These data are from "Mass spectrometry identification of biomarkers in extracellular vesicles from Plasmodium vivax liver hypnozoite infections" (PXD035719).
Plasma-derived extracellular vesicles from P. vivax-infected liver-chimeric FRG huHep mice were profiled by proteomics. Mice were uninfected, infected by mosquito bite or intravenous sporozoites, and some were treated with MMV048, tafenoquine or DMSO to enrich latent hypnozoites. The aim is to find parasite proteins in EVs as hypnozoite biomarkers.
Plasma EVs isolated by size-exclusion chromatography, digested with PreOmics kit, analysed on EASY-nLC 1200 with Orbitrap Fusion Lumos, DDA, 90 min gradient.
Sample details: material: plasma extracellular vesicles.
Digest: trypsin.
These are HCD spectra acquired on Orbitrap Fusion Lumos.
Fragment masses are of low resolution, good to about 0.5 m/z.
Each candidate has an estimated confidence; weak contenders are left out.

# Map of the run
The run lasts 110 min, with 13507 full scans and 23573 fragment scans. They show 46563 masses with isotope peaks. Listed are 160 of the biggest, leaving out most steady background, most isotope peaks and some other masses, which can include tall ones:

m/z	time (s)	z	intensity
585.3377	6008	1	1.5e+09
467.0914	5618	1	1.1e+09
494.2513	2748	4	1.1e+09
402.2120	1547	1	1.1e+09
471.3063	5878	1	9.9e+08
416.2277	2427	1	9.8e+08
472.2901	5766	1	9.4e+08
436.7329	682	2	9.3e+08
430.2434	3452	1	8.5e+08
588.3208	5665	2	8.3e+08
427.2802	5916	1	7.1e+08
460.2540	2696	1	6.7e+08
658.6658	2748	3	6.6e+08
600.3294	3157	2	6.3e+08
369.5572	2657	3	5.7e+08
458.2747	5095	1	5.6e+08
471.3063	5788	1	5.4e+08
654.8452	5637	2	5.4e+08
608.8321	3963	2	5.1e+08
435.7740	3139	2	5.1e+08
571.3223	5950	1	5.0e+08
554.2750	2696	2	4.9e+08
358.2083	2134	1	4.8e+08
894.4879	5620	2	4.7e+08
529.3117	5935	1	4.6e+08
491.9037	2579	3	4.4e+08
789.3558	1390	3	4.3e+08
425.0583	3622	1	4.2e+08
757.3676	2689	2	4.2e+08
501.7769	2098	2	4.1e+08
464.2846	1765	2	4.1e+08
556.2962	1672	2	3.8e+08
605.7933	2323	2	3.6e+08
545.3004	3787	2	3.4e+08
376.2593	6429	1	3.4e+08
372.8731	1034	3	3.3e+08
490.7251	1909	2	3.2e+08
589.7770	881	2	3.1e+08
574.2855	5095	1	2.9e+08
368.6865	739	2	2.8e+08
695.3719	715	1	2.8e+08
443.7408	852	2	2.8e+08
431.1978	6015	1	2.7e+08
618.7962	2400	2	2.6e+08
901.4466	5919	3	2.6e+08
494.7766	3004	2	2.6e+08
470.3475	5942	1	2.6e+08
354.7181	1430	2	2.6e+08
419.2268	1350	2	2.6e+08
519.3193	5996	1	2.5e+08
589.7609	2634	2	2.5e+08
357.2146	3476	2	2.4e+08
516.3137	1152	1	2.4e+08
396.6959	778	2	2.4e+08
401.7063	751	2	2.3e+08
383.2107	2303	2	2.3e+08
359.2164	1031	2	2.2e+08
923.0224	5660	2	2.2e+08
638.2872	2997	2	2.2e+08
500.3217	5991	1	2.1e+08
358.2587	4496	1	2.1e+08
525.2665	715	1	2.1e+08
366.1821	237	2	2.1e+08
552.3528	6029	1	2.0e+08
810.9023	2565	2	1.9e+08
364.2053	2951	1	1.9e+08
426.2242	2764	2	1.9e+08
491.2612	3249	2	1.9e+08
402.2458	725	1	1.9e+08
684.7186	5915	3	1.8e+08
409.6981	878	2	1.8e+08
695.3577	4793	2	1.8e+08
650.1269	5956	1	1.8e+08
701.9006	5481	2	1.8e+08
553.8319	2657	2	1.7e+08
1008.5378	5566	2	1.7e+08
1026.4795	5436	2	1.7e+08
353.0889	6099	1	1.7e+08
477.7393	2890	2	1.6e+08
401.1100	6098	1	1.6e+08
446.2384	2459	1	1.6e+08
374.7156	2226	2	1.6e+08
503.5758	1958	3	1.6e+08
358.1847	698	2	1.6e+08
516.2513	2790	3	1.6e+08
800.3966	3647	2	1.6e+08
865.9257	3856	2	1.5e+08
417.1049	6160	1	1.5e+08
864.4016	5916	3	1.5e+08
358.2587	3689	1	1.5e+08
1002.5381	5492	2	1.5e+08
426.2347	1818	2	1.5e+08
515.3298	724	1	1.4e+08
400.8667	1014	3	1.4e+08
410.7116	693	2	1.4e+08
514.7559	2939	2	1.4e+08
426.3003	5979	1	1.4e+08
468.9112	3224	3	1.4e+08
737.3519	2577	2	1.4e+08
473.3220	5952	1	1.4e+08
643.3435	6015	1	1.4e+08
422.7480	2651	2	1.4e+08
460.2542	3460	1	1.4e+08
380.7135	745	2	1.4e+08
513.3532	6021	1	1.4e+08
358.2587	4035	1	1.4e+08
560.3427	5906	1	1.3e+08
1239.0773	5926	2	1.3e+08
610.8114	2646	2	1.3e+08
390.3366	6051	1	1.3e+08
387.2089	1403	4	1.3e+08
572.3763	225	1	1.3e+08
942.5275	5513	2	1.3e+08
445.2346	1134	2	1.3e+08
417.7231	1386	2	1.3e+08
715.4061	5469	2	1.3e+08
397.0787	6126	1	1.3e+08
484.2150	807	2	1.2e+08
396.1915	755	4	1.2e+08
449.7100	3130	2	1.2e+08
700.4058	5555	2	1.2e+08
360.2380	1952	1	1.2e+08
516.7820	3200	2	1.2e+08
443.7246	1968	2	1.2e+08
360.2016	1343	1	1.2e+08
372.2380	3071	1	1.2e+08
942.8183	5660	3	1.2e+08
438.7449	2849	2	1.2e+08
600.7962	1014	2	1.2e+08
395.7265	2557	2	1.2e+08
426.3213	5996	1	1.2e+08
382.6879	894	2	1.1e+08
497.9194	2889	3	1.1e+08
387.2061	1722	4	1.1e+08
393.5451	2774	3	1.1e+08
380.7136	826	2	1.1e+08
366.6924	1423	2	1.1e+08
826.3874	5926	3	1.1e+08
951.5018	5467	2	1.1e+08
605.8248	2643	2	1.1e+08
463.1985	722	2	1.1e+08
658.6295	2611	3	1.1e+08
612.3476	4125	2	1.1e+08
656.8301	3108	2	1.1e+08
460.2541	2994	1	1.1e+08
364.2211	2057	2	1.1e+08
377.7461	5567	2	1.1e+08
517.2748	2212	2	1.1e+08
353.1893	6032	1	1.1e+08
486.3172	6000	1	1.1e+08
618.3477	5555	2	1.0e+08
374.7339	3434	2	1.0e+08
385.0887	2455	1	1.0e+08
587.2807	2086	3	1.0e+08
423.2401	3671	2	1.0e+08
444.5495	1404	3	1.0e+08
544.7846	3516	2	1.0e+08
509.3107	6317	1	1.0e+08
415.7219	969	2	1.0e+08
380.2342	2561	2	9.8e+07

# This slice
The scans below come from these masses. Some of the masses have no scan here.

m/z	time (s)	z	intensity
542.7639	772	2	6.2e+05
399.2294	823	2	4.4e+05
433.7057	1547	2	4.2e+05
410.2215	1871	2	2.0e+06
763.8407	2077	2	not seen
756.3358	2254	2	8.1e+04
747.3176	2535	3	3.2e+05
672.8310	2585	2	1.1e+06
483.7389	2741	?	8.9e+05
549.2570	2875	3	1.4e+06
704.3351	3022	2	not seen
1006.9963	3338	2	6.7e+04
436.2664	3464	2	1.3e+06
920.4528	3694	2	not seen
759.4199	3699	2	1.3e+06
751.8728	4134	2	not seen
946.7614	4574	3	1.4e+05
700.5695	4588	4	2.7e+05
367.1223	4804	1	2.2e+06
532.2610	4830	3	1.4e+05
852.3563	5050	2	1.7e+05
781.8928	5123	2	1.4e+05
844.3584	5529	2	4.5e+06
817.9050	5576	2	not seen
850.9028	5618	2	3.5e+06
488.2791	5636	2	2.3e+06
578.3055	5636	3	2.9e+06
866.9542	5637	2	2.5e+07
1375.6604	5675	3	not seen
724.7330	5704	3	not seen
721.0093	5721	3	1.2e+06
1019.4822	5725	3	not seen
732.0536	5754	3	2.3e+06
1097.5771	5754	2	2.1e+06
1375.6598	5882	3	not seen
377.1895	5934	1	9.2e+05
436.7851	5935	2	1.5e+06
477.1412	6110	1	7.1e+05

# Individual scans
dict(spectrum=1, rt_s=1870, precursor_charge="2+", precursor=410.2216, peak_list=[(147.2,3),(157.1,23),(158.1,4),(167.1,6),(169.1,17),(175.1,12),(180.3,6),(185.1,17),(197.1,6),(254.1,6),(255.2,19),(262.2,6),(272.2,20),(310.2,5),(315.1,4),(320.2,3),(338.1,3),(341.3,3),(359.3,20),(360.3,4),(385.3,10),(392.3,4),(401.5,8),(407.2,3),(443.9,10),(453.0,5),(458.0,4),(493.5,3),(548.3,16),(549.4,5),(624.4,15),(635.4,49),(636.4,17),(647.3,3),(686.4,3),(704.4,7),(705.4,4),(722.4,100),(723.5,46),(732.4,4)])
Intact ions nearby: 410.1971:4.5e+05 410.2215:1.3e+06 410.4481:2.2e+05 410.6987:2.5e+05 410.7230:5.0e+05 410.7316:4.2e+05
Peptide call: PSSYLPR
Estimated confidence: 0.99
Ions assigned:
157.1 → a2 or y1-H2O
167.1 → b2-H2O
175.1 → y1
185.1 → b2
255.2 → y2-NH3 or b3-NH3
272.2 → b3 or y2
385.3 → y3
548.3 → y4 or b5
635.4 → y5
636.4 → y5 13C
704.4 → y6-H2O
722.4 → y6
723.5 → y6 13C

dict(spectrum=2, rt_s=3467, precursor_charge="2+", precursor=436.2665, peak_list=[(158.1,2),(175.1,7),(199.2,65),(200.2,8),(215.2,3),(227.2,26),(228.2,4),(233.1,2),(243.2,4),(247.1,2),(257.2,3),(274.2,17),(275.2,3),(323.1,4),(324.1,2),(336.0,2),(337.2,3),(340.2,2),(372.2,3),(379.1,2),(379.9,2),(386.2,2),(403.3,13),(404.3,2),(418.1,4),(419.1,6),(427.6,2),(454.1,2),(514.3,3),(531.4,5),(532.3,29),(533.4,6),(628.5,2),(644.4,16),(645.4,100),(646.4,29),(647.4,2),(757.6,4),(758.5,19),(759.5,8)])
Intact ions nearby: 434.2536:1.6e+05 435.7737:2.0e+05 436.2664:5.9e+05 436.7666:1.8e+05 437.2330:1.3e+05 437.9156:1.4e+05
Peptide call: IILEEVR
Estimated confidence: 0.95
Ions assigned:
175.1 → y1
199.2 → a2
227.2 → b2
257.2 → y2-NH3
274.2 → y2
340.2 → b3
403.3 → y3
404.3 → y3 13C
514.3 → y4-H2O
532.3 → y4
533.4 → y4 13C
645.4 → y5
646.4 → y5 13C
758.5 → y6
759.5 → y6 13C

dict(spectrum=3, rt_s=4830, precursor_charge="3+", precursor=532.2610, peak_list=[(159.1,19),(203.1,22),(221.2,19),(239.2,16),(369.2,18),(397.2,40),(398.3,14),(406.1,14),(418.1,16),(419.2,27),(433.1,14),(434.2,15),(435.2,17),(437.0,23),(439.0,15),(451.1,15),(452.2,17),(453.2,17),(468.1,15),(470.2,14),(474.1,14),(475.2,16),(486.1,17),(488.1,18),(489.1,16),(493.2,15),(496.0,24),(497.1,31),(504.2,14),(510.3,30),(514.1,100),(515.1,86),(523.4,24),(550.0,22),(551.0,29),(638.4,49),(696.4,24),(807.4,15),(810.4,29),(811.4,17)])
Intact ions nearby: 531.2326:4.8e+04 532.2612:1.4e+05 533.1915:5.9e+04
Peptide call: THITNAFNWLSM[+31.9898]K
Estimated confidence: 0.90
Ions assigned:
159.1 → Imm-W
221.2 → b2-H2O
239.2 → b2
397.2 → y3
398.3 → y3 13C
453.2 → b4
493.2 → y4-NH3
510.3 → y4
638.4 → b6
696.4 → y5
810.4 → y6
811.4 → y6 13C

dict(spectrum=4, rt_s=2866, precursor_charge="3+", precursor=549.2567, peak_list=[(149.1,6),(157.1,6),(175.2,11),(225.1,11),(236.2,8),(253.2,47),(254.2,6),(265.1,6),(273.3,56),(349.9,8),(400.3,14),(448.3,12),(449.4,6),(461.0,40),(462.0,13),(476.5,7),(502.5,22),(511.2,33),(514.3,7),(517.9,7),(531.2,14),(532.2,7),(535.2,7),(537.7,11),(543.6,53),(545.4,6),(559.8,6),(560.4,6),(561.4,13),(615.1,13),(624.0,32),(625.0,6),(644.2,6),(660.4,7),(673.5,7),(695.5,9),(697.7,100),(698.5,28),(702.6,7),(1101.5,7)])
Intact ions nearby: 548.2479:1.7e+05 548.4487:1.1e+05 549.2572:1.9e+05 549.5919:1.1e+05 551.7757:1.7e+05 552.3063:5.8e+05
Peptide call: DHFQDTLEDVRDR
Estimated confidence: 0.99
Ions assigned:
157.1 → y1-H2O
175.2 → y1
225.1 → a2
253.2 → b2
273.3 → y4²⁺
400.3 → b3
502.5 → y8²⁺
511.2 → y12³⁺ or b4-NH3
543.6 → precursor-H2O³⁺
545.4 → y4
559.8 → y9²⁺
624.0 → y10²⁺
660.4 → y5
697.7 → y11²⁺
1101.5 → b9

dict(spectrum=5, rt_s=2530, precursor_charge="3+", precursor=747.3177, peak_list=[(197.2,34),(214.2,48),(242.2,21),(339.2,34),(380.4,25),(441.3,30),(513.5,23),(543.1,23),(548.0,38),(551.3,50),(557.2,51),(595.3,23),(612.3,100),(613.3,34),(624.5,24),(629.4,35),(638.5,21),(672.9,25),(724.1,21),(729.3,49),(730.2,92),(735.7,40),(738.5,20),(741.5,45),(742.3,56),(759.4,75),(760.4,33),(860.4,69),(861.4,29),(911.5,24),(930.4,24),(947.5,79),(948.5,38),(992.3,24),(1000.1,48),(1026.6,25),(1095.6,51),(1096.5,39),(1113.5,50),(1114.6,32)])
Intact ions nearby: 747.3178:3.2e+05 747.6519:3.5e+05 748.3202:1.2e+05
Peptide call: QLNYQHSDGSYSTFGNHGGGN
Estimated confidence: 0.90
Ions assigned:
214.2 → a2
242.2 → b2
339.2 → b3-NH3
380.4 → y8²⁺
441.3 → y5
513.5 → b9-H2O²⁺
595.3 → y7-NH3
612.3 → y7
613.3 → y7 13C
638.5 → b11-H2O²⁺
729.3 → y15²⁺
759.4 → y8
760.4 → y8 13C
860.4 → y9
930.4 → y10-NH3
947.5 → y10
948.5 → y10 13C
1000.1 → y19²⁺

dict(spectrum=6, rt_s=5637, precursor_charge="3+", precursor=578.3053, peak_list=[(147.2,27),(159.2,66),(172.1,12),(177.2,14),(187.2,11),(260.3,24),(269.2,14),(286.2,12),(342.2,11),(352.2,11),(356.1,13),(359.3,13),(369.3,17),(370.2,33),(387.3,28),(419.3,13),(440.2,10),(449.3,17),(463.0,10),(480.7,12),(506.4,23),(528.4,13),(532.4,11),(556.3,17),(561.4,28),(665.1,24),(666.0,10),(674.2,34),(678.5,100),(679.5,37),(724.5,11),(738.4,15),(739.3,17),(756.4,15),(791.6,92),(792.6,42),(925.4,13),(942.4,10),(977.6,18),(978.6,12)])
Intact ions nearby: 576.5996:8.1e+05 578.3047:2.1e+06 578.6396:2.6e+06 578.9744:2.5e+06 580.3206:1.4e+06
Peptide call: GGGNTPGNTWLTAFVLK
Estimated confidence: 0.99
Ions assigned:
147.2 → y1
159.2 → Imm-W
172.1 → b3
260.3 → y2
269.2 → b4-NH3
286.2 → b4
359.3 → y3 or a5
369.3 → b5-H2O
387.3 → b5
506.4 → y4
528.4 → b11²⁺
674.2 → y12²⁺
678.5 → y6
679.5 → y6 13C
724.5 → y13²⁺
738.4 → b9-H2O
739.3 → b9-NH3
756.4 → b9
791.6 → y7
792.6 → y7 13C
925.4 → b10-NH3
942.4 → b10
977.6 → y8
978.6 → y8 13C

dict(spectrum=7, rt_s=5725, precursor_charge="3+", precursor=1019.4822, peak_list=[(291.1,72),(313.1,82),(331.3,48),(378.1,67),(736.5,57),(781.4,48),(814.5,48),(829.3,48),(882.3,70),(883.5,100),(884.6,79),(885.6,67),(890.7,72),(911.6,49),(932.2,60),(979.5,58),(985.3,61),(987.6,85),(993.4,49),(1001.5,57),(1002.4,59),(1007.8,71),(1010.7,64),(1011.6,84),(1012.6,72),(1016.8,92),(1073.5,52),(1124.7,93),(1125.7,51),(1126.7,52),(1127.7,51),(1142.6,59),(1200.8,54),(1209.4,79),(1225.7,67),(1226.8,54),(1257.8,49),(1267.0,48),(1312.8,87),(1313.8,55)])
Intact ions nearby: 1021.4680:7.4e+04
Peptide call: TKADHVETFLDSM[+15.9949]C[+45.9877]TSTLQFLEYALK selected as M+3
Estimated confidence: 0.85
Ions assigned:
331.3 → y3
736.5 → y6
781.4 → b7
883.5 → y7
1011.6 → y8
1124.7 → y9
1125.7 → y9 13C
1142.6 → b10
1225.7 → y10
1226.8 → y10 13C
1257.8 → b11
1312.8 → y11
1313.8 → y11 13C

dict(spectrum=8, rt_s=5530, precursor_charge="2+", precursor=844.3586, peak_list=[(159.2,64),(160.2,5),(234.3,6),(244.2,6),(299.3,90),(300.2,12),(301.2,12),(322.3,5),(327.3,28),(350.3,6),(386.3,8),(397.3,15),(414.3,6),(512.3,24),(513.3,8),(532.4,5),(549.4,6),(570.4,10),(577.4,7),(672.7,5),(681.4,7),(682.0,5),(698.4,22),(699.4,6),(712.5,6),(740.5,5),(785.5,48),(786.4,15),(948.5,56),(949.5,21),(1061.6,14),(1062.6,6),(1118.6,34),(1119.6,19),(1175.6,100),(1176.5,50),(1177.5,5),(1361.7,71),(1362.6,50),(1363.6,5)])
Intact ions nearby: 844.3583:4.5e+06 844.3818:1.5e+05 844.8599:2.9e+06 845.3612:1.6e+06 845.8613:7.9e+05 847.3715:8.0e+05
Peptide call: YYWGGLYSWDM[+31.9898]SK
Estimated confidence: 0.90
Ions assigned:
159.2 → Imm-W
234.3 → y2
299.3 → a2
327.3 → b2
397.3 → y3
512.3 → y4
513.3 → b3
570.4 → b4
698.4 → y5
699.4 → y5 13C
712.5 → a6
740.5 → b6
785.5 → y6
786.4 → y6 13C
948.5 → y7
949.5 → y7 13C
1061.6 → y8
1062.6 → y8 13C
1118.6 → y9
1119.6 → y9 13C
1175.6 → y10
1361.7 → y11
1362.6 → y11 13C

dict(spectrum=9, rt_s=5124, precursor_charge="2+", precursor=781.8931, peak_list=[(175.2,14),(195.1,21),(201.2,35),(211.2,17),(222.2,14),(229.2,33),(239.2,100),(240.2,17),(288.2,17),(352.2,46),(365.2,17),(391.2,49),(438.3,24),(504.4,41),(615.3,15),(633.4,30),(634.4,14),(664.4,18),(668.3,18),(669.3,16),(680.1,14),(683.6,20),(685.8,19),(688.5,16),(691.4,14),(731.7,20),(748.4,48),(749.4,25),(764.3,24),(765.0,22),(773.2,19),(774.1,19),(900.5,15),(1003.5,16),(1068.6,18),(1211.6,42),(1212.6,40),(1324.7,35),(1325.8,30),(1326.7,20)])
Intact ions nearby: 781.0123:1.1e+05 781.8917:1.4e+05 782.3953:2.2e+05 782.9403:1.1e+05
Against scan 3, this peptide measures about 31.99 Da lighter. Recurring here: scan 3's b2. Moved by the same mass: that scan's y3 to 365.2, y5 to 664.4.
Peptide call: THITNAFNWLSMK
Estimated confidence: 0.90
Ions assigned:
211.2 → a2
239.2 → b2
352.2 → b3
365.2 → y3
664.4 → y5
731.7 → y12²⁺
773.2 → precursor-H2O²⁺
1068.6 → b9-NH3
1211.6 → y10
1212.6 → y10 13C
1324.7 → y11
1325.8 → y11 13C

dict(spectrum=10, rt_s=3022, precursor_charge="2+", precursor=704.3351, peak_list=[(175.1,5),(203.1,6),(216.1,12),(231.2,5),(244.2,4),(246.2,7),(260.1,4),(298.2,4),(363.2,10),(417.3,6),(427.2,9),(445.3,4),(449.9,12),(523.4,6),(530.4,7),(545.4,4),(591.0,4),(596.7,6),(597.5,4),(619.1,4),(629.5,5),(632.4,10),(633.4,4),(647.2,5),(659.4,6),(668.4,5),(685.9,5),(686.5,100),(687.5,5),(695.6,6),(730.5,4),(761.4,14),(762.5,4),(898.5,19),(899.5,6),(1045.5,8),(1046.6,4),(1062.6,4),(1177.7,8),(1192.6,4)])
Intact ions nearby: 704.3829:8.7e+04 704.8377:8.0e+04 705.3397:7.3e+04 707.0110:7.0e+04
Peptide call: TNFFHESGLEAR
Estimated confidence: 0.99
Ions assigned:
175.1 → y1
216.1 → b2
246.2 → y2
363.2 → b3
449.9 → y8²⁺
523.4 → y9²⁺
545.4 → y5
596.7 → y10²⁺
629.5 → b5-H2O
632.4 → y6
633.4 → y6 13C
647.2 → b5
761.4 → y7
762.5 → y7 13C
898.5 → y8
899.5 → y8 13C
1045.5 → y9
1046.6 → y9 13C
1192.6 → y10

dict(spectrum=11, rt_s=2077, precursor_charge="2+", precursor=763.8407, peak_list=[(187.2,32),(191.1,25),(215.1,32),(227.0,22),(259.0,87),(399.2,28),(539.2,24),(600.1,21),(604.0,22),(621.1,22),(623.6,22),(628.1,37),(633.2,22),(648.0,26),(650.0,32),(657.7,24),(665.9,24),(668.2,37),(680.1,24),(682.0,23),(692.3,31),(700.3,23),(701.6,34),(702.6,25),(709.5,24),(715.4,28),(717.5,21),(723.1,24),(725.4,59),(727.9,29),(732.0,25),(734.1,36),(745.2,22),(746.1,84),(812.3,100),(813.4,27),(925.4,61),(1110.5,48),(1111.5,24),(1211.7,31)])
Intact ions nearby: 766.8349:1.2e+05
Peptide call: DVTTGQLSGESNM[+31.9898]R
Estimated confidence: 0.85
Ions assigned:
187.2 → a2
215.1 → b2
399.2 → b4-H2O
539.2 → y4
648.0 → y12-H2O²⁺
668.2 → y5
715.4 → b7
725.4 → y6
812.3 → y7
813.4 → y7 13C
925.4 → y8
1110.5 → y10
1111.5 → y10 13C
1211.7 → y11

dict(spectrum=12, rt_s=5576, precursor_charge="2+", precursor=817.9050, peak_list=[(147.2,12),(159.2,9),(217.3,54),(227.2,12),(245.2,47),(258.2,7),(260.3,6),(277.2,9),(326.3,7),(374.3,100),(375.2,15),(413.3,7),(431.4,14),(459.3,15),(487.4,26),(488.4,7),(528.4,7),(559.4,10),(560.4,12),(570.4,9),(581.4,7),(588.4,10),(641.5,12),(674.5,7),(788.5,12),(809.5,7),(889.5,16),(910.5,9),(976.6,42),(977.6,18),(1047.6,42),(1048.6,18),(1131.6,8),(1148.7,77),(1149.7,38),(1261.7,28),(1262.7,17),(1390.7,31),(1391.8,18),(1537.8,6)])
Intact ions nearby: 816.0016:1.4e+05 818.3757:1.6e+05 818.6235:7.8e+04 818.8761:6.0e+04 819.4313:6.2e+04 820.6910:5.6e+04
Peptide call: PFEITASTNNEGNLK
Estimated confidence: 0.99
Ions assigned:
147.2 → y1
217.3 → a2
227.2 → b2-H2O
245.2 → b2
260.3 → y2
374.3 → b3 or y3
413.3 → y4-H2O
431.4 → y4
459.3 → a4
487.4 → b4
488.4 → b4 13C
560.4 → y5
570.4 → b5-H2O
588.4 → b5
641.5 → b6-H2O
674.5 → y6
788.5 → y7
889.5 → y8
976.6 → y9
977.6 → y9 13C
1047.6 → y10
1048.6 → y10 13C
1131.6 → y11-NH3
1148.7 → y11
1149.7 → y11 13C
1261.7 → y12
1262.7 → y12 13C
1390.7 → y13
1391.8 → y13 13C
1537.8 → y14

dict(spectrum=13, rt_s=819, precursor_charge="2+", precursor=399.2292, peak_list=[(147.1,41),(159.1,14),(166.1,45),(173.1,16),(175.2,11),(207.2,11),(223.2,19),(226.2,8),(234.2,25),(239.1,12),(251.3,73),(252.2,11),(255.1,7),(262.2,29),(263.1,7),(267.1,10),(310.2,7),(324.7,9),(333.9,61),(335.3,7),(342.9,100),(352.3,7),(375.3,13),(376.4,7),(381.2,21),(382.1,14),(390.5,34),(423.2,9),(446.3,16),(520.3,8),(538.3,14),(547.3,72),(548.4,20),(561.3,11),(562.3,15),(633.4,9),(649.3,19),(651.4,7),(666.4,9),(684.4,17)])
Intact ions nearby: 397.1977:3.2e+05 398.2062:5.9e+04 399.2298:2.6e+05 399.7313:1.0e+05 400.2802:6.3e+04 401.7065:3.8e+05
Peptide call: IHTALDK
Estimated confidence: 0.99
Ions assigned:
147.1 → y1
223.2 → a2
251.3 → b2
262.2 → y2
335.3 → b3-NH3
342.9 → y6²⁺
352.3 → b3
375.3 → y3
390.5 → precursor-H2O²⁺
423.2 → b4
446.3 → y4
547.3 → y5
548.4 → y5 13C
633.4 → b6-H2O
651.4 → b6
666.4 → y6-H2O
684.4 → y6

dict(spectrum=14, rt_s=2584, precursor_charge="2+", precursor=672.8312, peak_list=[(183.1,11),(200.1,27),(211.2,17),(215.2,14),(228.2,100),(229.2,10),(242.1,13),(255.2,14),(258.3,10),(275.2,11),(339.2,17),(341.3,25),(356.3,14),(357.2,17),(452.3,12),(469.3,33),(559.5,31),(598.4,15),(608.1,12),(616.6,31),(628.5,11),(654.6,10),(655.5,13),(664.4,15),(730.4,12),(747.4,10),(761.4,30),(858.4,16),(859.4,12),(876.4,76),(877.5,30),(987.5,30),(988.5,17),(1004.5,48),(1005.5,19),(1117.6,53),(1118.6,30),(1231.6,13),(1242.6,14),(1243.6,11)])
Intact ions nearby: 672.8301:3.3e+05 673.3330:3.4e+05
Peptide call: INLQDYEGHQK
Estimated confidence: 0.99
Ions assigned:
200.1 → a2
211.2 → b2-NH3
228.2 → b2
258.3 → y2-NH3
275.2 → y2
341.3 → b3
452.3 → b4-NH3 or y4-NH3
469.3 → y4 or b4
559.5 → y9²⁺
598.4 → y5
616.6 → y10²⁺
730.4 → b6-NH3
747.4 → b6
761.4 → y6
858.4 → b7-H2O or y7-H2O
876.4 → y7
877.5 → y7 13C
987.5 → y8-NH3
988.5 → y8-NH3 13C
1004.5 → y8
1005.5 → y8 13C
1117.6 → y9
1118.6 → y9 13C
1231.6 → y10

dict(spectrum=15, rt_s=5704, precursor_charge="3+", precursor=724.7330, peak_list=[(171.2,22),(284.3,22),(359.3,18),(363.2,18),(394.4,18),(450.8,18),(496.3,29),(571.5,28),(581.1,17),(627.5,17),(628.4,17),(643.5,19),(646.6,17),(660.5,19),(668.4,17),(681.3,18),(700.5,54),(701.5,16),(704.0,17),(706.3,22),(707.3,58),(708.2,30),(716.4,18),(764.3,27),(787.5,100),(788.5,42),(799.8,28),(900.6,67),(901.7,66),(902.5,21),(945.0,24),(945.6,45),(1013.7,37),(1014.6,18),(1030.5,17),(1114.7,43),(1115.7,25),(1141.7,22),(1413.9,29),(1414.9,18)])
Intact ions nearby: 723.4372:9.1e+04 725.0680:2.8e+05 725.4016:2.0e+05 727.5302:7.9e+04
Peptide call: LGLSGM[+15.9949]AIADITLLSGFHALR
Estimated confidence: 0.99
Ions assigned:
171.2 → b2
284.3 → b3
359.3 → y3
394.4 → y7²⁺
450.8 → y8²⁺
496.3 → y4
571.5 → b12-H2O²⁺
643.5 → y5
668.4 → y19³⁺
700.5 → y6
701.5 → y6 13C
707.3 → y13²⁺
764.3 → y14²⁺
787.5 → y7
788.5 → y7 13C
799.8 → y15²⁺
900.6 → y8
945.0 → y18²⁺
1013.7 → y9
1014.6 → y9 13C
1030.5 → y20²⁺
1114.7 → y10
1115.7 → y10 13C
1141.7 → b12-H2O
1413.9 → y13
1414.9 → y13 13C

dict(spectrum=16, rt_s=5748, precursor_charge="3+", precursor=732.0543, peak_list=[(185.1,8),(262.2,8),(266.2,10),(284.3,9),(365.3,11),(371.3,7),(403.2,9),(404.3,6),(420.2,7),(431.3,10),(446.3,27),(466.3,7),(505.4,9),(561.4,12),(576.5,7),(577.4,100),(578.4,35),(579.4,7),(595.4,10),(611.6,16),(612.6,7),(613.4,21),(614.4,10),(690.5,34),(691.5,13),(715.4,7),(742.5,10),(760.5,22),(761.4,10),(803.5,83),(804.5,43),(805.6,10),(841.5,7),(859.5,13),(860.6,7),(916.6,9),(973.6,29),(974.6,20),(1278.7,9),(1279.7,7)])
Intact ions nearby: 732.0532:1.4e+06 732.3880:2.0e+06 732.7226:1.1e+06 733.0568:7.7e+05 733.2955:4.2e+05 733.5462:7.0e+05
Peptide call: PSVSLEFVTNM[+15.9949]GIIIPDFAK
Estimated confidence: 0.99
Ions assigned:
185.1 → b2
266.2 → b3-H2O
284.3 → b3
365.3 → y3
371.3 → b4
466.3 → b5-H2O
577.4 → y5
578.4 → y5 13C
595.4 → b6-H2O
611.6 → b11²⁺
613.4 → b6
614.4 → b6 13C
690.5 → y6
691.5 → y6 13C
742.5 → b7-H2O
760.5 → b7
761.4 → b7 13C
803.5 → y7
804.5 → y7 13C
841.5 → b8-H2O
859.5 → b8
860.6 → b8 13C
916.6 → y8
973.6 → y9
974.6 → y9 13C
1278.7 → b12
1279.7 → b12 13C

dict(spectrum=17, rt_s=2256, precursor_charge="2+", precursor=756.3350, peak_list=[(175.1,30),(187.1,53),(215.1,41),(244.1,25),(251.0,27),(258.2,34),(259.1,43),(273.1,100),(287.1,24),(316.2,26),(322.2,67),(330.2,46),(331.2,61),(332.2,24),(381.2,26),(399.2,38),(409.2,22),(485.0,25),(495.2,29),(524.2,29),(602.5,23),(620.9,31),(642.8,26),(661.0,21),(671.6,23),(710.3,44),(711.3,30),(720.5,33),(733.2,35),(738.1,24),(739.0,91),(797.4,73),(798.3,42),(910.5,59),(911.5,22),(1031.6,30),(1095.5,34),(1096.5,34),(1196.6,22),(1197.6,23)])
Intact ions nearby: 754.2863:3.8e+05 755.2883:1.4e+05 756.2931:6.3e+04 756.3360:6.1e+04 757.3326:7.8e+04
Against scan 11, this peptide measures about 15.01 Da lighter. The peaks in common include scan 11's b2. Shifted by that mass: that scan's y4 to 524.2, y6 to 710.3, y7 to 797.4, y8 to 910.5, y10 to 1095.5.
Peptide call: DVTTGQLSGESN[+0.9840]M[+15.9949]R
Estimated confidence: 0.99
Ions assigned:
175.1 → y1
187.1 → a2
215.1 → b2
316.2 → b3
322.2 → y2
399.2 → b4-H2O or y7²⁺
524.2 → y4
710.3 → y6
797.4 → y7
798.3 → y7 13C
910.5 → y8
911.5 → y8 13C
1095.5 → y10
1196.6 → y11

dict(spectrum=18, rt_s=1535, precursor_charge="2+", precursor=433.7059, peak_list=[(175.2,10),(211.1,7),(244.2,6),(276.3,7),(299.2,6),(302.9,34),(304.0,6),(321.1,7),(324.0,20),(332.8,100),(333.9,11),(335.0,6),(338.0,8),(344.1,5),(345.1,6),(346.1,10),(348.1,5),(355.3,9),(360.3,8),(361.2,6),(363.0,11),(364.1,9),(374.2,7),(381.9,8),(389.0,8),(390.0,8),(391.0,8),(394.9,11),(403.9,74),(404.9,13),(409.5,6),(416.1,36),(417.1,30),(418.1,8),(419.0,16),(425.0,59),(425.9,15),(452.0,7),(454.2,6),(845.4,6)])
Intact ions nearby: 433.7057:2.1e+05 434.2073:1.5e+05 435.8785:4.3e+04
Peptide call: M[+15.9949]EKESAR
Estimated confidence: 0.85
Ions assigned:
175.2 → y1
332.8 → y3
360.3 → y6²⁺
425.0 → precursor-H2O²⁺

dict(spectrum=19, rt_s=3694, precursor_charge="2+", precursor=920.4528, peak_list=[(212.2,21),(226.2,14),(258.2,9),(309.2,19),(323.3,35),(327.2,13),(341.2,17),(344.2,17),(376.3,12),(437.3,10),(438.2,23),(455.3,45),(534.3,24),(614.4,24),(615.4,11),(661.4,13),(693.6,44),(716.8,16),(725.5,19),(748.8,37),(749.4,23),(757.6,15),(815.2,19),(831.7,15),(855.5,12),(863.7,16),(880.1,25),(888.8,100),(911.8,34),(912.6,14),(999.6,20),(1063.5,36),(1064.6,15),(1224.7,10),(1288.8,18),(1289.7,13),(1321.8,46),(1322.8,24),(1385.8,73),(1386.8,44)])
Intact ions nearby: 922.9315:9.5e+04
Peptide call: NPDQPPKP[+15.9949]GMIDSATQK
Estimated confidence: 0.75
Next best: NPDQPPKPGM[+15.9949]IDSATQK (0.25)
The doubt is over which residue is modified.
Ions assigned, assuming the first:
212.2 → b2
258.2 → y2-NH3
309.2 → b3-H2O
327.2 → b3
376.3 → y3
437.3 → b4-H2O
438.2 → b4-NH3
455.3 → b4
534.3 → y5 or b5-H2O
693.6 → y13²⁺
749.4 → a7
757.6 → y14²⁺
815.2 → y15²⁺
863.7 → y16²⁺
911.8 → precursor-H2O²⁺
1063.5 → y10
1064.6 → y10 13C
1288.8 → y12
1289.7 → y12 13C
1385.8 → y13
1386.8 → y13 13C

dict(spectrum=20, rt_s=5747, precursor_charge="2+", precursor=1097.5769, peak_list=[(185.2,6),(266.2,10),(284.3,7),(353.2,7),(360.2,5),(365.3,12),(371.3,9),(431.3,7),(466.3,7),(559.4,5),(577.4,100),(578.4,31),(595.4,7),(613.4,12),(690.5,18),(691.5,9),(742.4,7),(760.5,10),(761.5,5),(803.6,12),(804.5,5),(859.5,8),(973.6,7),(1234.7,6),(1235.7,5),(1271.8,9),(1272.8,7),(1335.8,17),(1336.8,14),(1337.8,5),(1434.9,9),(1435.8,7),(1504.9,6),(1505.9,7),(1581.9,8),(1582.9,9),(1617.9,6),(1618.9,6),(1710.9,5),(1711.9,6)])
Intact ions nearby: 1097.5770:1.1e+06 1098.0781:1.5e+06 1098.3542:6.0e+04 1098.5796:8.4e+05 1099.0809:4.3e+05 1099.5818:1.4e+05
The same neutral mass as scan 16, in a different charge state and at about the same time. Shared peaks include scan 16's b6, b7, b8, y3, y5, y6, y7 and y9.
Peptide call: PSVSLEFVTNM[+15.9949]GIIIPDFAK
Estimated confidence: 0.99
Ions assigned:
185.2 → b2
266.2 → b3-H2O
284.3 → b3
353.2 → b4-H2O
365.3 → y3
371.3 → b4
466.3 → b5-H2O
559.4 → y5-H2O
577.4 → y5
578.4 → y5 13C
595.4 → b6-H2O
613.4 → b6
690.5 → y6
691.5 → y6 13C
742.4 → b7-H2O
760.5 → b7
761.5 → b7 13C
803.6 → y7
804.5 → y7 13C
859.5 → b8
973.6 → y9
1234.7 → y11
1235.7 → y11 13C
1335.8 → y12
1336.8 → y12 13C
1434.9 → y13
1435.8 → y13 13C
1504.9 → b14
1505.9 → b14 13C
1581.9 → y14
1582.9 → y14 13C
1617.9 → b15
1618.9 → b15 13C
1710.9 → y15
1711.9 → y15 13C

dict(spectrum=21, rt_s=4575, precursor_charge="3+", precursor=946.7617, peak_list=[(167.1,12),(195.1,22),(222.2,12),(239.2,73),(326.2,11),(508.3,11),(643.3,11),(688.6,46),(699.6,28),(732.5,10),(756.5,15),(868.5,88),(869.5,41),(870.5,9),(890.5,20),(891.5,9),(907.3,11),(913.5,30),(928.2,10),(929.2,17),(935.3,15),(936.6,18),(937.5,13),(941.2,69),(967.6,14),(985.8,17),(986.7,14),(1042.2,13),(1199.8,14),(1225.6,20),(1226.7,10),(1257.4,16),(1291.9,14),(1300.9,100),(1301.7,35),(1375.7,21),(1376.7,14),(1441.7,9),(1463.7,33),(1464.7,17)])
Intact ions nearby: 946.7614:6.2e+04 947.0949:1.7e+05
Peptide call: THSDSDILTNIEDPSSHVPEFSSSSK plus a sodium ion in place of a proton (+21.982 Da), site not determined
Estimated confidence: 0.40
Ions assigned:
222.2 → b2-NH3
239.2 → b2
326.2 → b3
643.3 → b6
688.6 → y13²⁺
732.5 → b13²⁺
756.5 → b7
868.5 → y8
913.5 → y25³⁺
935.3 → y17²⁺
936.6 → b17²⁺
941.2 → precursor-H2O³⁺
967.6 → y9
985.8 → y18²⁺ or b18²⁺
1042.2 → y19²⁺
1199.8 → y22²⁺
1257.4 → y23²⁺
1300.9 → y24²⁺
1375.7 → y13
1376.7 → y13 13C
1463.7 → b13
1464.7 → b13 13C

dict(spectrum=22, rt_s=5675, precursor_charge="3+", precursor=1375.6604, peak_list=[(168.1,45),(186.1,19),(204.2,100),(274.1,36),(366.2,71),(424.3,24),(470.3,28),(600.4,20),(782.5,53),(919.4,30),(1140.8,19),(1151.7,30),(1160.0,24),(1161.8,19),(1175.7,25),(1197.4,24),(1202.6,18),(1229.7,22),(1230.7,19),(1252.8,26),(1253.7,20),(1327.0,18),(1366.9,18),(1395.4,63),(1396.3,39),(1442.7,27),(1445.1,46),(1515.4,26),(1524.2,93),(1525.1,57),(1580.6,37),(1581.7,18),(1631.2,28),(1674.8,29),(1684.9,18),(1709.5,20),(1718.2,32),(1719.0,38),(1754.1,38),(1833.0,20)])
Peptide call: TSLSASAASSTIGTVGLDSSTDDQ[+0.9840]SVELNVYFHPQSPPEK selected as M+1
Estimated confidence: 0.75
Next best: TSLSASAASSTIGTVGLDSSTDDQSVELN[+0.9840]VYFHPQSPPEK selected as M+1 (0.05); TSLSASAASSTIGTVGLDSSTDDQSVELNVYFHPQSPPEK selected as M+2 (0.05)
The 1 Da shift has two readings: isotope or deamidation.
Ions assigned, assuming the first:
274.1 → a3
470.3 → y4
600.4 → b7-H2O
782.5 → y7
919.4 → y8
1229.7 → y10
1230.7 → y10 13C
1252.8 → y22²⁺
1366.9 → y24²⁺
1395.4 → y25²⁺
1442.7 → y12
1445.1 → y26²⁺
1515.4 → y28-H2O²⁺
1524.2 → y28²⁺
1580.6 → y29²⁺
1631.2 → y30²⁺
1674.8 → y31²⁺
1684.9 → y14
1709.5 → y32-H2O²⁺
1718.2 → y32²⁺
1754.1 → y33²⁺
1833.0 → y35²⁺

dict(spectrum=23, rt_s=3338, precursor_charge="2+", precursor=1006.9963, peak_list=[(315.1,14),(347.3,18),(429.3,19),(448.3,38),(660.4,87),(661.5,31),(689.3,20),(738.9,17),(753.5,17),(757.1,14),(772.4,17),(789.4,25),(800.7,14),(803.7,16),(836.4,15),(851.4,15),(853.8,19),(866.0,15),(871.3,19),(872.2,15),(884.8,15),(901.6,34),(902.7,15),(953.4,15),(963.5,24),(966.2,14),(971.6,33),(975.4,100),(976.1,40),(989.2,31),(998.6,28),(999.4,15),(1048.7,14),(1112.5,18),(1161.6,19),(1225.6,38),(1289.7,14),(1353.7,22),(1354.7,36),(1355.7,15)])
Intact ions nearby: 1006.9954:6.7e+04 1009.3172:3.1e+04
Peptide call: KGGETSEM[+15.9949]YLIQPDTSIK
Estimated confidence: 0.90
Ions assigned:
347.3 → y3
448.3 → y4
660.4 → y6
661.5 → y6 13C
689.3 → b7
836.4 → b8
901.6 → y8
902.7 → y8 13C
1112.5 → b10
1225.6 → b11
1353.7 → b12

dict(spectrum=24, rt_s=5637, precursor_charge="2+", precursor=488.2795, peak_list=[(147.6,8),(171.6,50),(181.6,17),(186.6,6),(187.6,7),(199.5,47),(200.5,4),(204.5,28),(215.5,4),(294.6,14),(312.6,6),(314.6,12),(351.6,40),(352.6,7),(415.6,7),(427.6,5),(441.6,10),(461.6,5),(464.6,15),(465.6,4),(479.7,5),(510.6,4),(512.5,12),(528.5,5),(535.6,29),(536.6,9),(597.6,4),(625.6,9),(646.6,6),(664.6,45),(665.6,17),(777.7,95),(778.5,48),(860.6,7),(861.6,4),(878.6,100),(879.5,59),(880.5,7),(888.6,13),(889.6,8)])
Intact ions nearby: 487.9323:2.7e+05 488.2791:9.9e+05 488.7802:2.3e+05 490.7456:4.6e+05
Peptide call: PTLEALFGK
Estimated confidence: 0.99
Ions assigned:
171.6 → a2
181.6 → b2-H2O
199.5 → b2
204.5 → y2
294.6 → b3-H2O
312.6 → b3
351.6 → y3
352.6 → y3 13C
441.6 → b4
464.6 → y4
465.6 → y4 13C
479.7 → precursor-H2O²⁺
512.5 → b5
535.6 → y5
536.6 → y5 13C
597.6 → a6
625.6 → b6
646.6 → y6-H2O
664.6 → y6
665.6 → y6 13C
777.7 → y7
778.5 → y7 13C
860.6 → y8-H2O
861.6 → y8-H2O 13C
878.6 → y8
879.5 → y8 13C

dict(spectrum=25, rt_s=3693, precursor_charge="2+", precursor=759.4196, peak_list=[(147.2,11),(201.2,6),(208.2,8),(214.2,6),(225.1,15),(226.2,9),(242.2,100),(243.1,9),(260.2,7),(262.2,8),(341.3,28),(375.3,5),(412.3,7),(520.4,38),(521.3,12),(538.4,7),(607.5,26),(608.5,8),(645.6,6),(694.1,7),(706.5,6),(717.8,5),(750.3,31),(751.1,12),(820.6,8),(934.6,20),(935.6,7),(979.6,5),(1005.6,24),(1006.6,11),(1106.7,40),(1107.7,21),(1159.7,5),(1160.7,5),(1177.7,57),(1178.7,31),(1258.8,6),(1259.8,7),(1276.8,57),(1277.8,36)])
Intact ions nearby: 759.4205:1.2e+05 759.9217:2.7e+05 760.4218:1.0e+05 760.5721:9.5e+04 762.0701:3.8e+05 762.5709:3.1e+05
Peptide call: LQVATANNVSPYIK
Estimated confidence: 0.99
Ions assigned:
147.2 → y1
214.2 → a2
225.1 → b2-NH3
242.2 → b2
260.2 → y2
341.3 → b3
412.3 → b4
520.4 → y4
521.3 → y4 13C
607.5 → y5
608.5 → y5 13C
694.1 → y13-H2O²⁺
706.5 → y6
750.3 → precursor-H2O²⁺
820.6 → y7
934.6 → y8
935.6 → y8 13C
1005.6 → y9
1006.6 → y9 13C
1106.7 → y10
1107.7 → y10 13C
1159.7 → y11-H2O
1160.7 → y11-NH3
1177.7 → y11
1178.7 → y11 13C
1259.8 → y12-NH3
1276.8 → y12
1277.8 → y12 13C

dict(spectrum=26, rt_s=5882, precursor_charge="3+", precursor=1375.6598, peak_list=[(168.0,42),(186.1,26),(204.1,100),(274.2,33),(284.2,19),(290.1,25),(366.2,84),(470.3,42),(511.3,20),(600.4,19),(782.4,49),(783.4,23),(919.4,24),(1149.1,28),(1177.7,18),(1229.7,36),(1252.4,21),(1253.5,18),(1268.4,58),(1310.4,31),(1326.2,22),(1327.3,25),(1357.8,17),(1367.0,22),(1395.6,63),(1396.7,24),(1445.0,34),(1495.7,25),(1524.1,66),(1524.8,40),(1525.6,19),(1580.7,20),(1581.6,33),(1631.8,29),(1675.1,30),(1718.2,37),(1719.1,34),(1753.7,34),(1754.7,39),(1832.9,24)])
Peptide call: TSLSASAASSTIGTVGLDSSTDDQSVELN[+0.9840]VYFHPQSPPEK selected as M+1
Estimated confidence: 0.65
Next best: TSLSASAASSTIGTVGLDSSTDDQ[+0.9840]SVELNVYFHPQSPPEK selected as M+1 (0.25)
Ions assigned, assuming the first:
274.2 → a3
284.2 → b3-H2O
470.3 → y4
600.4 → b7-H2O
782.4 → y7
783.4 → y7 13C
919.4 → y8
1229.7 → y10
1310.4 → y23²⁺
1367.0 → y24²⁺
1395.6 → y25²⁺
1445.0 → y26²⁺
1495.7 → y27²⁺
1524.1 → y28²⁺
1580.7 → y29²⁺
1675.1 → y31²⁺
1718.2 → y32²⁺
1753.7 → y33²⁺
1832.9 → y35²⁺

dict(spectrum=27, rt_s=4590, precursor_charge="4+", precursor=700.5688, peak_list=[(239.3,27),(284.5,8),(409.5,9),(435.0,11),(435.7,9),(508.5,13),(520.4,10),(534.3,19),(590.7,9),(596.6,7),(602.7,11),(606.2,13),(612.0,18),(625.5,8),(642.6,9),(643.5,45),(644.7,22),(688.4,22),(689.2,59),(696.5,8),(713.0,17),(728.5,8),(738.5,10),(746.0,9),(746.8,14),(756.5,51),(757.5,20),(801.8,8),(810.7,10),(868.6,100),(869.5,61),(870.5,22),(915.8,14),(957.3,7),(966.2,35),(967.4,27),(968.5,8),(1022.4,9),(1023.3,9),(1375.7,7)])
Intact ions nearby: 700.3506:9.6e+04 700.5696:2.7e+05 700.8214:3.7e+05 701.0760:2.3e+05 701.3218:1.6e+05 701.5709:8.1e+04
Peptide call: THSDSDILTN[-17.0265]IEDPSSHVPEFSSSSK
Estimated confidence: 0.75
Ions assigned:
239.3 → b2
435.0 → y8²⁺
435.7 → b8²⁺
534.3 → b10²⁺
596.6 → y11²⁺
612.0 → b17³⁺
625.5 → y6-NH3 or b6-H2O
642.6 → y6
643.5 → b6
644.7 → b6 13C
688.4 → y13²⁺
696.5 → precursor-H2O⁴⁺
713.0 → b13²⁺
728.5 → a7
738.5 → b7-H2O
746.0 → y14²⁺
756.5 → b7
757.5 → b7 13C
801.8 → y15-H2O²⁺
810.7 → y15²⁺
868.6 → y8
915.8 → y17²⁺
957.3 → y18-H2O²⁺
966.2 → y18²⁺
1022.4 → y19²⁺
1375.7 → y13

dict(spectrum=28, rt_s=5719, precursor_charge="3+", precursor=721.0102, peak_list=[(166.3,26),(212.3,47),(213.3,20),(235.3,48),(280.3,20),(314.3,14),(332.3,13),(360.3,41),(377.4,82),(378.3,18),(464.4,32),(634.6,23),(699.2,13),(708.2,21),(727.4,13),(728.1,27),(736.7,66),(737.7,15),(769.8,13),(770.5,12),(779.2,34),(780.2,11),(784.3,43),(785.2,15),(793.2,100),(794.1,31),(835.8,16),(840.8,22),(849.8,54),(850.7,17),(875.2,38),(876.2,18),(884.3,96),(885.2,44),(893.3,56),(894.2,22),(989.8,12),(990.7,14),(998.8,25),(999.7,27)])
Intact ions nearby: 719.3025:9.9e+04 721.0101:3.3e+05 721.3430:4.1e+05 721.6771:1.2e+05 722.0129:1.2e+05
Peptide call: HPDLSGFFDNHFGLISPNF
Estimated confidence: 0.99
Ions assigned:
166.3 → y1
235.3 → b2
280.3 → y2
332.3 → b3-H2O
360.3 → y3-NH3
377.4 → y3
378.3 → y3 13C
464.4 → y4
634.6 → b11²⁺
708.2 → b12²⁺
727.4 → b13-H2O²⁺
736.7 → b13²⁺
793.2 → b14²⁺
840.8 → b15-H2O²⁺
849.8 → b15²⁺
884.3 → b16-H2O²⁺
893.3 → b16²⁺
989.8 → b18-H2O²⁺
998.8 → b18²⁺

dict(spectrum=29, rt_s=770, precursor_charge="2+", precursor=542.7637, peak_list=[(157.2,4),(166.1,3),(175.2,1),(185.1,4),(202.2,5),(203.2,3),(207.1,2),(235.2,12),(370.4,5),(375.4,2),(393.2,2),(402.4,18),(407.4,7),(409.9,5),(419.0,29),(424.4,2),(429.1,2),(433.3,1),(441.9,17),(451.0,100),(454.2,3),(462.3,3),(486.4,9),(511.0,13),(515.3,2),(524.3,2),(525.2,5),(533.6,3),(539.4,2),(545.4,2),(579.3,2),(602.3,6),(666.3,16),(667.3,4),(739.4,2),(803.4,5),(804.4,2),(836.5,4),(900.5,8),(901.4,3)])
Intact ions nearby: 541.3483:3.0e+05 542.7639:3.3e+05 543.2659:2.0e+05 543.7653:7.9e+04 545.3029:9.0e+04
Peptide call: LAPHSEQM[+15.9949]R
Estimated confidence: 0.99
Ions assigned:
175.2 → y1
185.1 → b2
402.4 → y6²⁺
441.9 → y7-H2O²⁺
451.0 → y7²⁺
486.4 → y8²⁺
579.3 → y4
666.3 → y5
667.3 → y5 13C
803.4 → y6
804.4 → y6 13C
900.5 → y7
901.4 → y7 13C

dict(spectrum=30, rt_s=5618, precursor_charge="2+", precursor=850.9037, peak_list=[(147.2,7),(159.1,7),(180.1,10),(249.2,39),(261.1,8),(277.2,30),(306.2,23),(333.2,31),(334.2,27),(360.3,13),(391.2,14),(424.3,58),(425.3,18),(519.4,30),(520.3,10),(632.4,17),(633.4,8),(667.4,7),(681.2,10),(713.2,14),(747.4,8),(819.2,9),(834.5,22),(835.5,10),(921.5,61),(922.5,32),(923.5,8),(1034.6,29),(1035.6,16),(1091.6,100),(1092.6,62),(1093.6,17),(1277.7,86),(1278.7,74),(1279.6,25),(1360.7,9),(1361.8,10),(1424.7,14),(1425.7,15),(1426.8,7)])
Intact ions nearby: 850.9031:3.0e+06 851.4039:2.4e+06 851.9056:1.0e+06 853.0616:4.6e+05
Peptide call: YLM[+15.9949]WGLSSDLWGEK
Estimated confidence: 0.99
Ions assigned:
147.2 → y1
159.1 → Imm-W
249.2 → a2
277.2 → b2
333.2 → y3
424.3 → b3
425.3 → b3 13C
519.4 → y4
520.3 → y4 13C
632.4 → y5
633.4 → y5 13C
667.4 → b5
713.2 → y12²⁺
747.4 → y6
834.5 → y7
835.5 → y7 13C
921.5 → y8
922.5 → y8 13C
1034.6 → y9
1035.6 → y9 13C
1091.6 → y10
1092.6 → y10 13C
1277.7 → y11
1278.7 → y11 13C
1424.7 → y12
1425.7 → b12
1426.8 → b12 13C

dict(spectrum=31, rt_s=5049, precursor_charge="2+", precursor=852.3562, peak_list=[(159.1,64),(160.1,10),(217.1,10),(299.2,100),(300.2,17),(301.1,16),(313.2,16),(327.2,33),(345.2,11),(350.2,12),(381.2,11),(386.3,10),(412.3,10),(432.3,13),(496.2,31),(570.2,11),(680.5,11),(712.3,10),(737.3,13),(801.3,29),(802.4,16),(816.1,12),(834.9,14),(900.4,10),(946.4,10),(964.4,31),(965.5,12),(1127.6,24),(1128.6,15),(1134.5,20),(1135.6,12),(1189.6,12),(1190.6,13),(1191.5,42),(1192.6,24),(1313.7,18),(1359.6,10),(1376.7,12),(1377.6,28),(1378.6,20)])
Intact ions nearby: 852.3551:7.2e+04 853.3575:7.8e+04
Against scan 8, the neutral mass is about 16.00 Da heavier. The peaks in common include scan 8's b2 and b4. Moved by the same mass: that scan's y6 to 801.3, y7 to 964.4, y9 to 1134.5, y10 to 1191.5, y11 to 1377.6.
Peptide call: YYWGGLYSW[+31.9898]DM[+15.9949]SK
Estimated confidence: 0.85
Ions assigned:
159.1 → Imm-W
217.1 → y2-NH3
299.2 → a2
327.2 → b2
381.2 → y3
496.2 → y4
570.2 → b4
680.5 → y11-H2O²⁺
712.3 → a6
801.3 → y6
802.4 → y6 13C
946.4 → y7-H2O
964.4 → y7
965.5 → y7 13C
1134.5 → y9
1135.6 → y9 13C
1190.6 → b9-H2O
1191.5 → y10
1192.6 → y10 13C
1359.6 → y11-H2O
1377.6 → y11
1378.6 → y11 13C

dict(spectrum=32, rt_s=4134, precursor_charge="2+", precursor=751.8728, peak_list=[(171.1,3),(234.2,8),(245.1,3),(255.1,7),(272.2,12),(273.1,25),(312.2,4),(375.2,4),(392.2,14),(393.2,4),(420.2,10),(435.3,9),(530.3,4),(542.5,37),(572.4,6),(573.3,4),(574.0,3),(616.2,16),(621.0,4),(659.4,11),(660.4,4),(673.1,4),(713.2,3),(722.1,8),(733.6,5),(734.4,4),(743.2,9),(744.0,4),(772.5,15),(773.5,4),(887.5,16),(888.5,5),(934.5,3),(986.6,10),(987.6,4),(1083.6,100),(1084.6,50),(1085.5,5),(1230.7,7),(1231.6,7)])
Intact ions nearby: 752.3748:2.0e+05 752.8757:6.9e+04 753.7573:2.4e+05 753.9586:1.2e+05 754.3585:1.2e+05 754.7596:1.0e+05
Peptide call: ASNFPVDLSHYPR
Estimated confidence: 0.99
Ions assigned:
245.1 → a3
255.1 → b3-H2O
272.2 → y2
273.1 → b3
392.2 → a4
420.2 → b4
435.3 → y3
542.5 → y9²⁺
572.4 → y4
616.2 → y10²⁺
659.4 → y5
660.4 → y5 13C
743.2 → precursor-H2O²⁺
772.5 → y6
773.5 → y6 13C
887.5 → y7
888.5 → y7 13C
986.6 → y8
987.6 → y8 13C
1083.6 → y9
1084.6 → y9 13C
1230.7 → y10
1231.6 → b11

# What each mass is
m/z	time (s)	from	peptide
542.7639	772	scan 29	LAPHSEQM[+15.9949]R
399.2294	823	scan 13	IHTALDK
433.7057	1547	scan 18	M[+15.9949]EKESAR
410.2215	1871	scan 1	PSSYLPR
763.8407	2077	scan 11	DVTTGQLSGESNM[+31.9898]R
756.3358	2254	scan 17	DVTTGQLSGESN[+0.9840]M[+15.9949]R
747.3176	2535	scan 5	QLNYQHSDGSYSTFGNHGGGN
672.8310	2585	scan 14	INLQDYEGHQK
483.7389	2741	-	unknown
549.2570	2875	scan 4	DHFQDTLEDVRDR
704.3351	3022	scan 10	TNFFHESGLEAR
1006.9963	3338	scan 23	KGGETSEM[+15.9949]YLIQPDTSIK
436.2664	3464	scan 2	IILEEVR
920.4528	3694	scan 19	NPDQPPKP[+15.9949]GMIDSATQK (site uncertain)
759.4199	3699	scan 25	LQVATANNVSPYIK
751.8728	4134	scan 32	ASNFPVDLSHYPR
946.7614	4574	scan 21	THSDSDILTNIEDPSSHVPEFSSSSK + a sodium ion in place of a proton (+21.982 Da) (site open) (only a guess)
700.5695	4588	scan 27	THSDSDILTN[-17.0265]IEDPSSHVPEFSSSSK (uncertain)
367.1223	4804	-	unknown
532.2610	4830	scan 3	THITNAFNWLSM[+31.9898]K
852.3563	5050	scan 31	YYWGGLYSW[+31.9898]DM[+15.9949]SK
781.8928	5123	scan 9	THITNAFNWLSMK
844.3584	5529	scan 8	YYWGGLYSWDM[+31.9898]SK
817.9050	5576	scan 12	PFEITASTNNEGNLK
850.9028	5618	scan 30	YLM[+15.9949]WGLSSDLWGEK
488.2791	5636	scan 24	PTLEALFGK
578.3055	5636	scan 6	GGGNTPGNTWLTAFVLK
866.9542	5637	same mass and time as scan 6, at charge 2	GGGNTPGNTWLTAFVLK
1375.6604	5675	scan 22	TSLSASAASSTIGTVGLDSSTDDQ[+0.9840]SVELNVYFHPQSPPEK selected as M+1 (uncertain)
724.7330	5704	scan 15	LGLSGM[+15.9949]AIADITLLSGFHALR
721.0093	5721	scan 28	HPDLSGFFDNHFGLISPNF
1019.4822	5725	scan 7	TKADHVETFLDSM[+15.9949]C[+45.9877]TSTLQFLEYALK selected as M+3
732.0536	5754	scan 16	PSVSLEFVTNM[+15.9949]GIIIPDFAK
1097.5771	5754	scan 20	PSVSLEFVTNM[+15.9949]GIIIPDFAK
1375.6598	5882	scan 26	TSLSASAASSTIGTVGLDSSTDDQSVELN[+0.9840]VYFHPQSPPEK selected as M+1 (uncertain)
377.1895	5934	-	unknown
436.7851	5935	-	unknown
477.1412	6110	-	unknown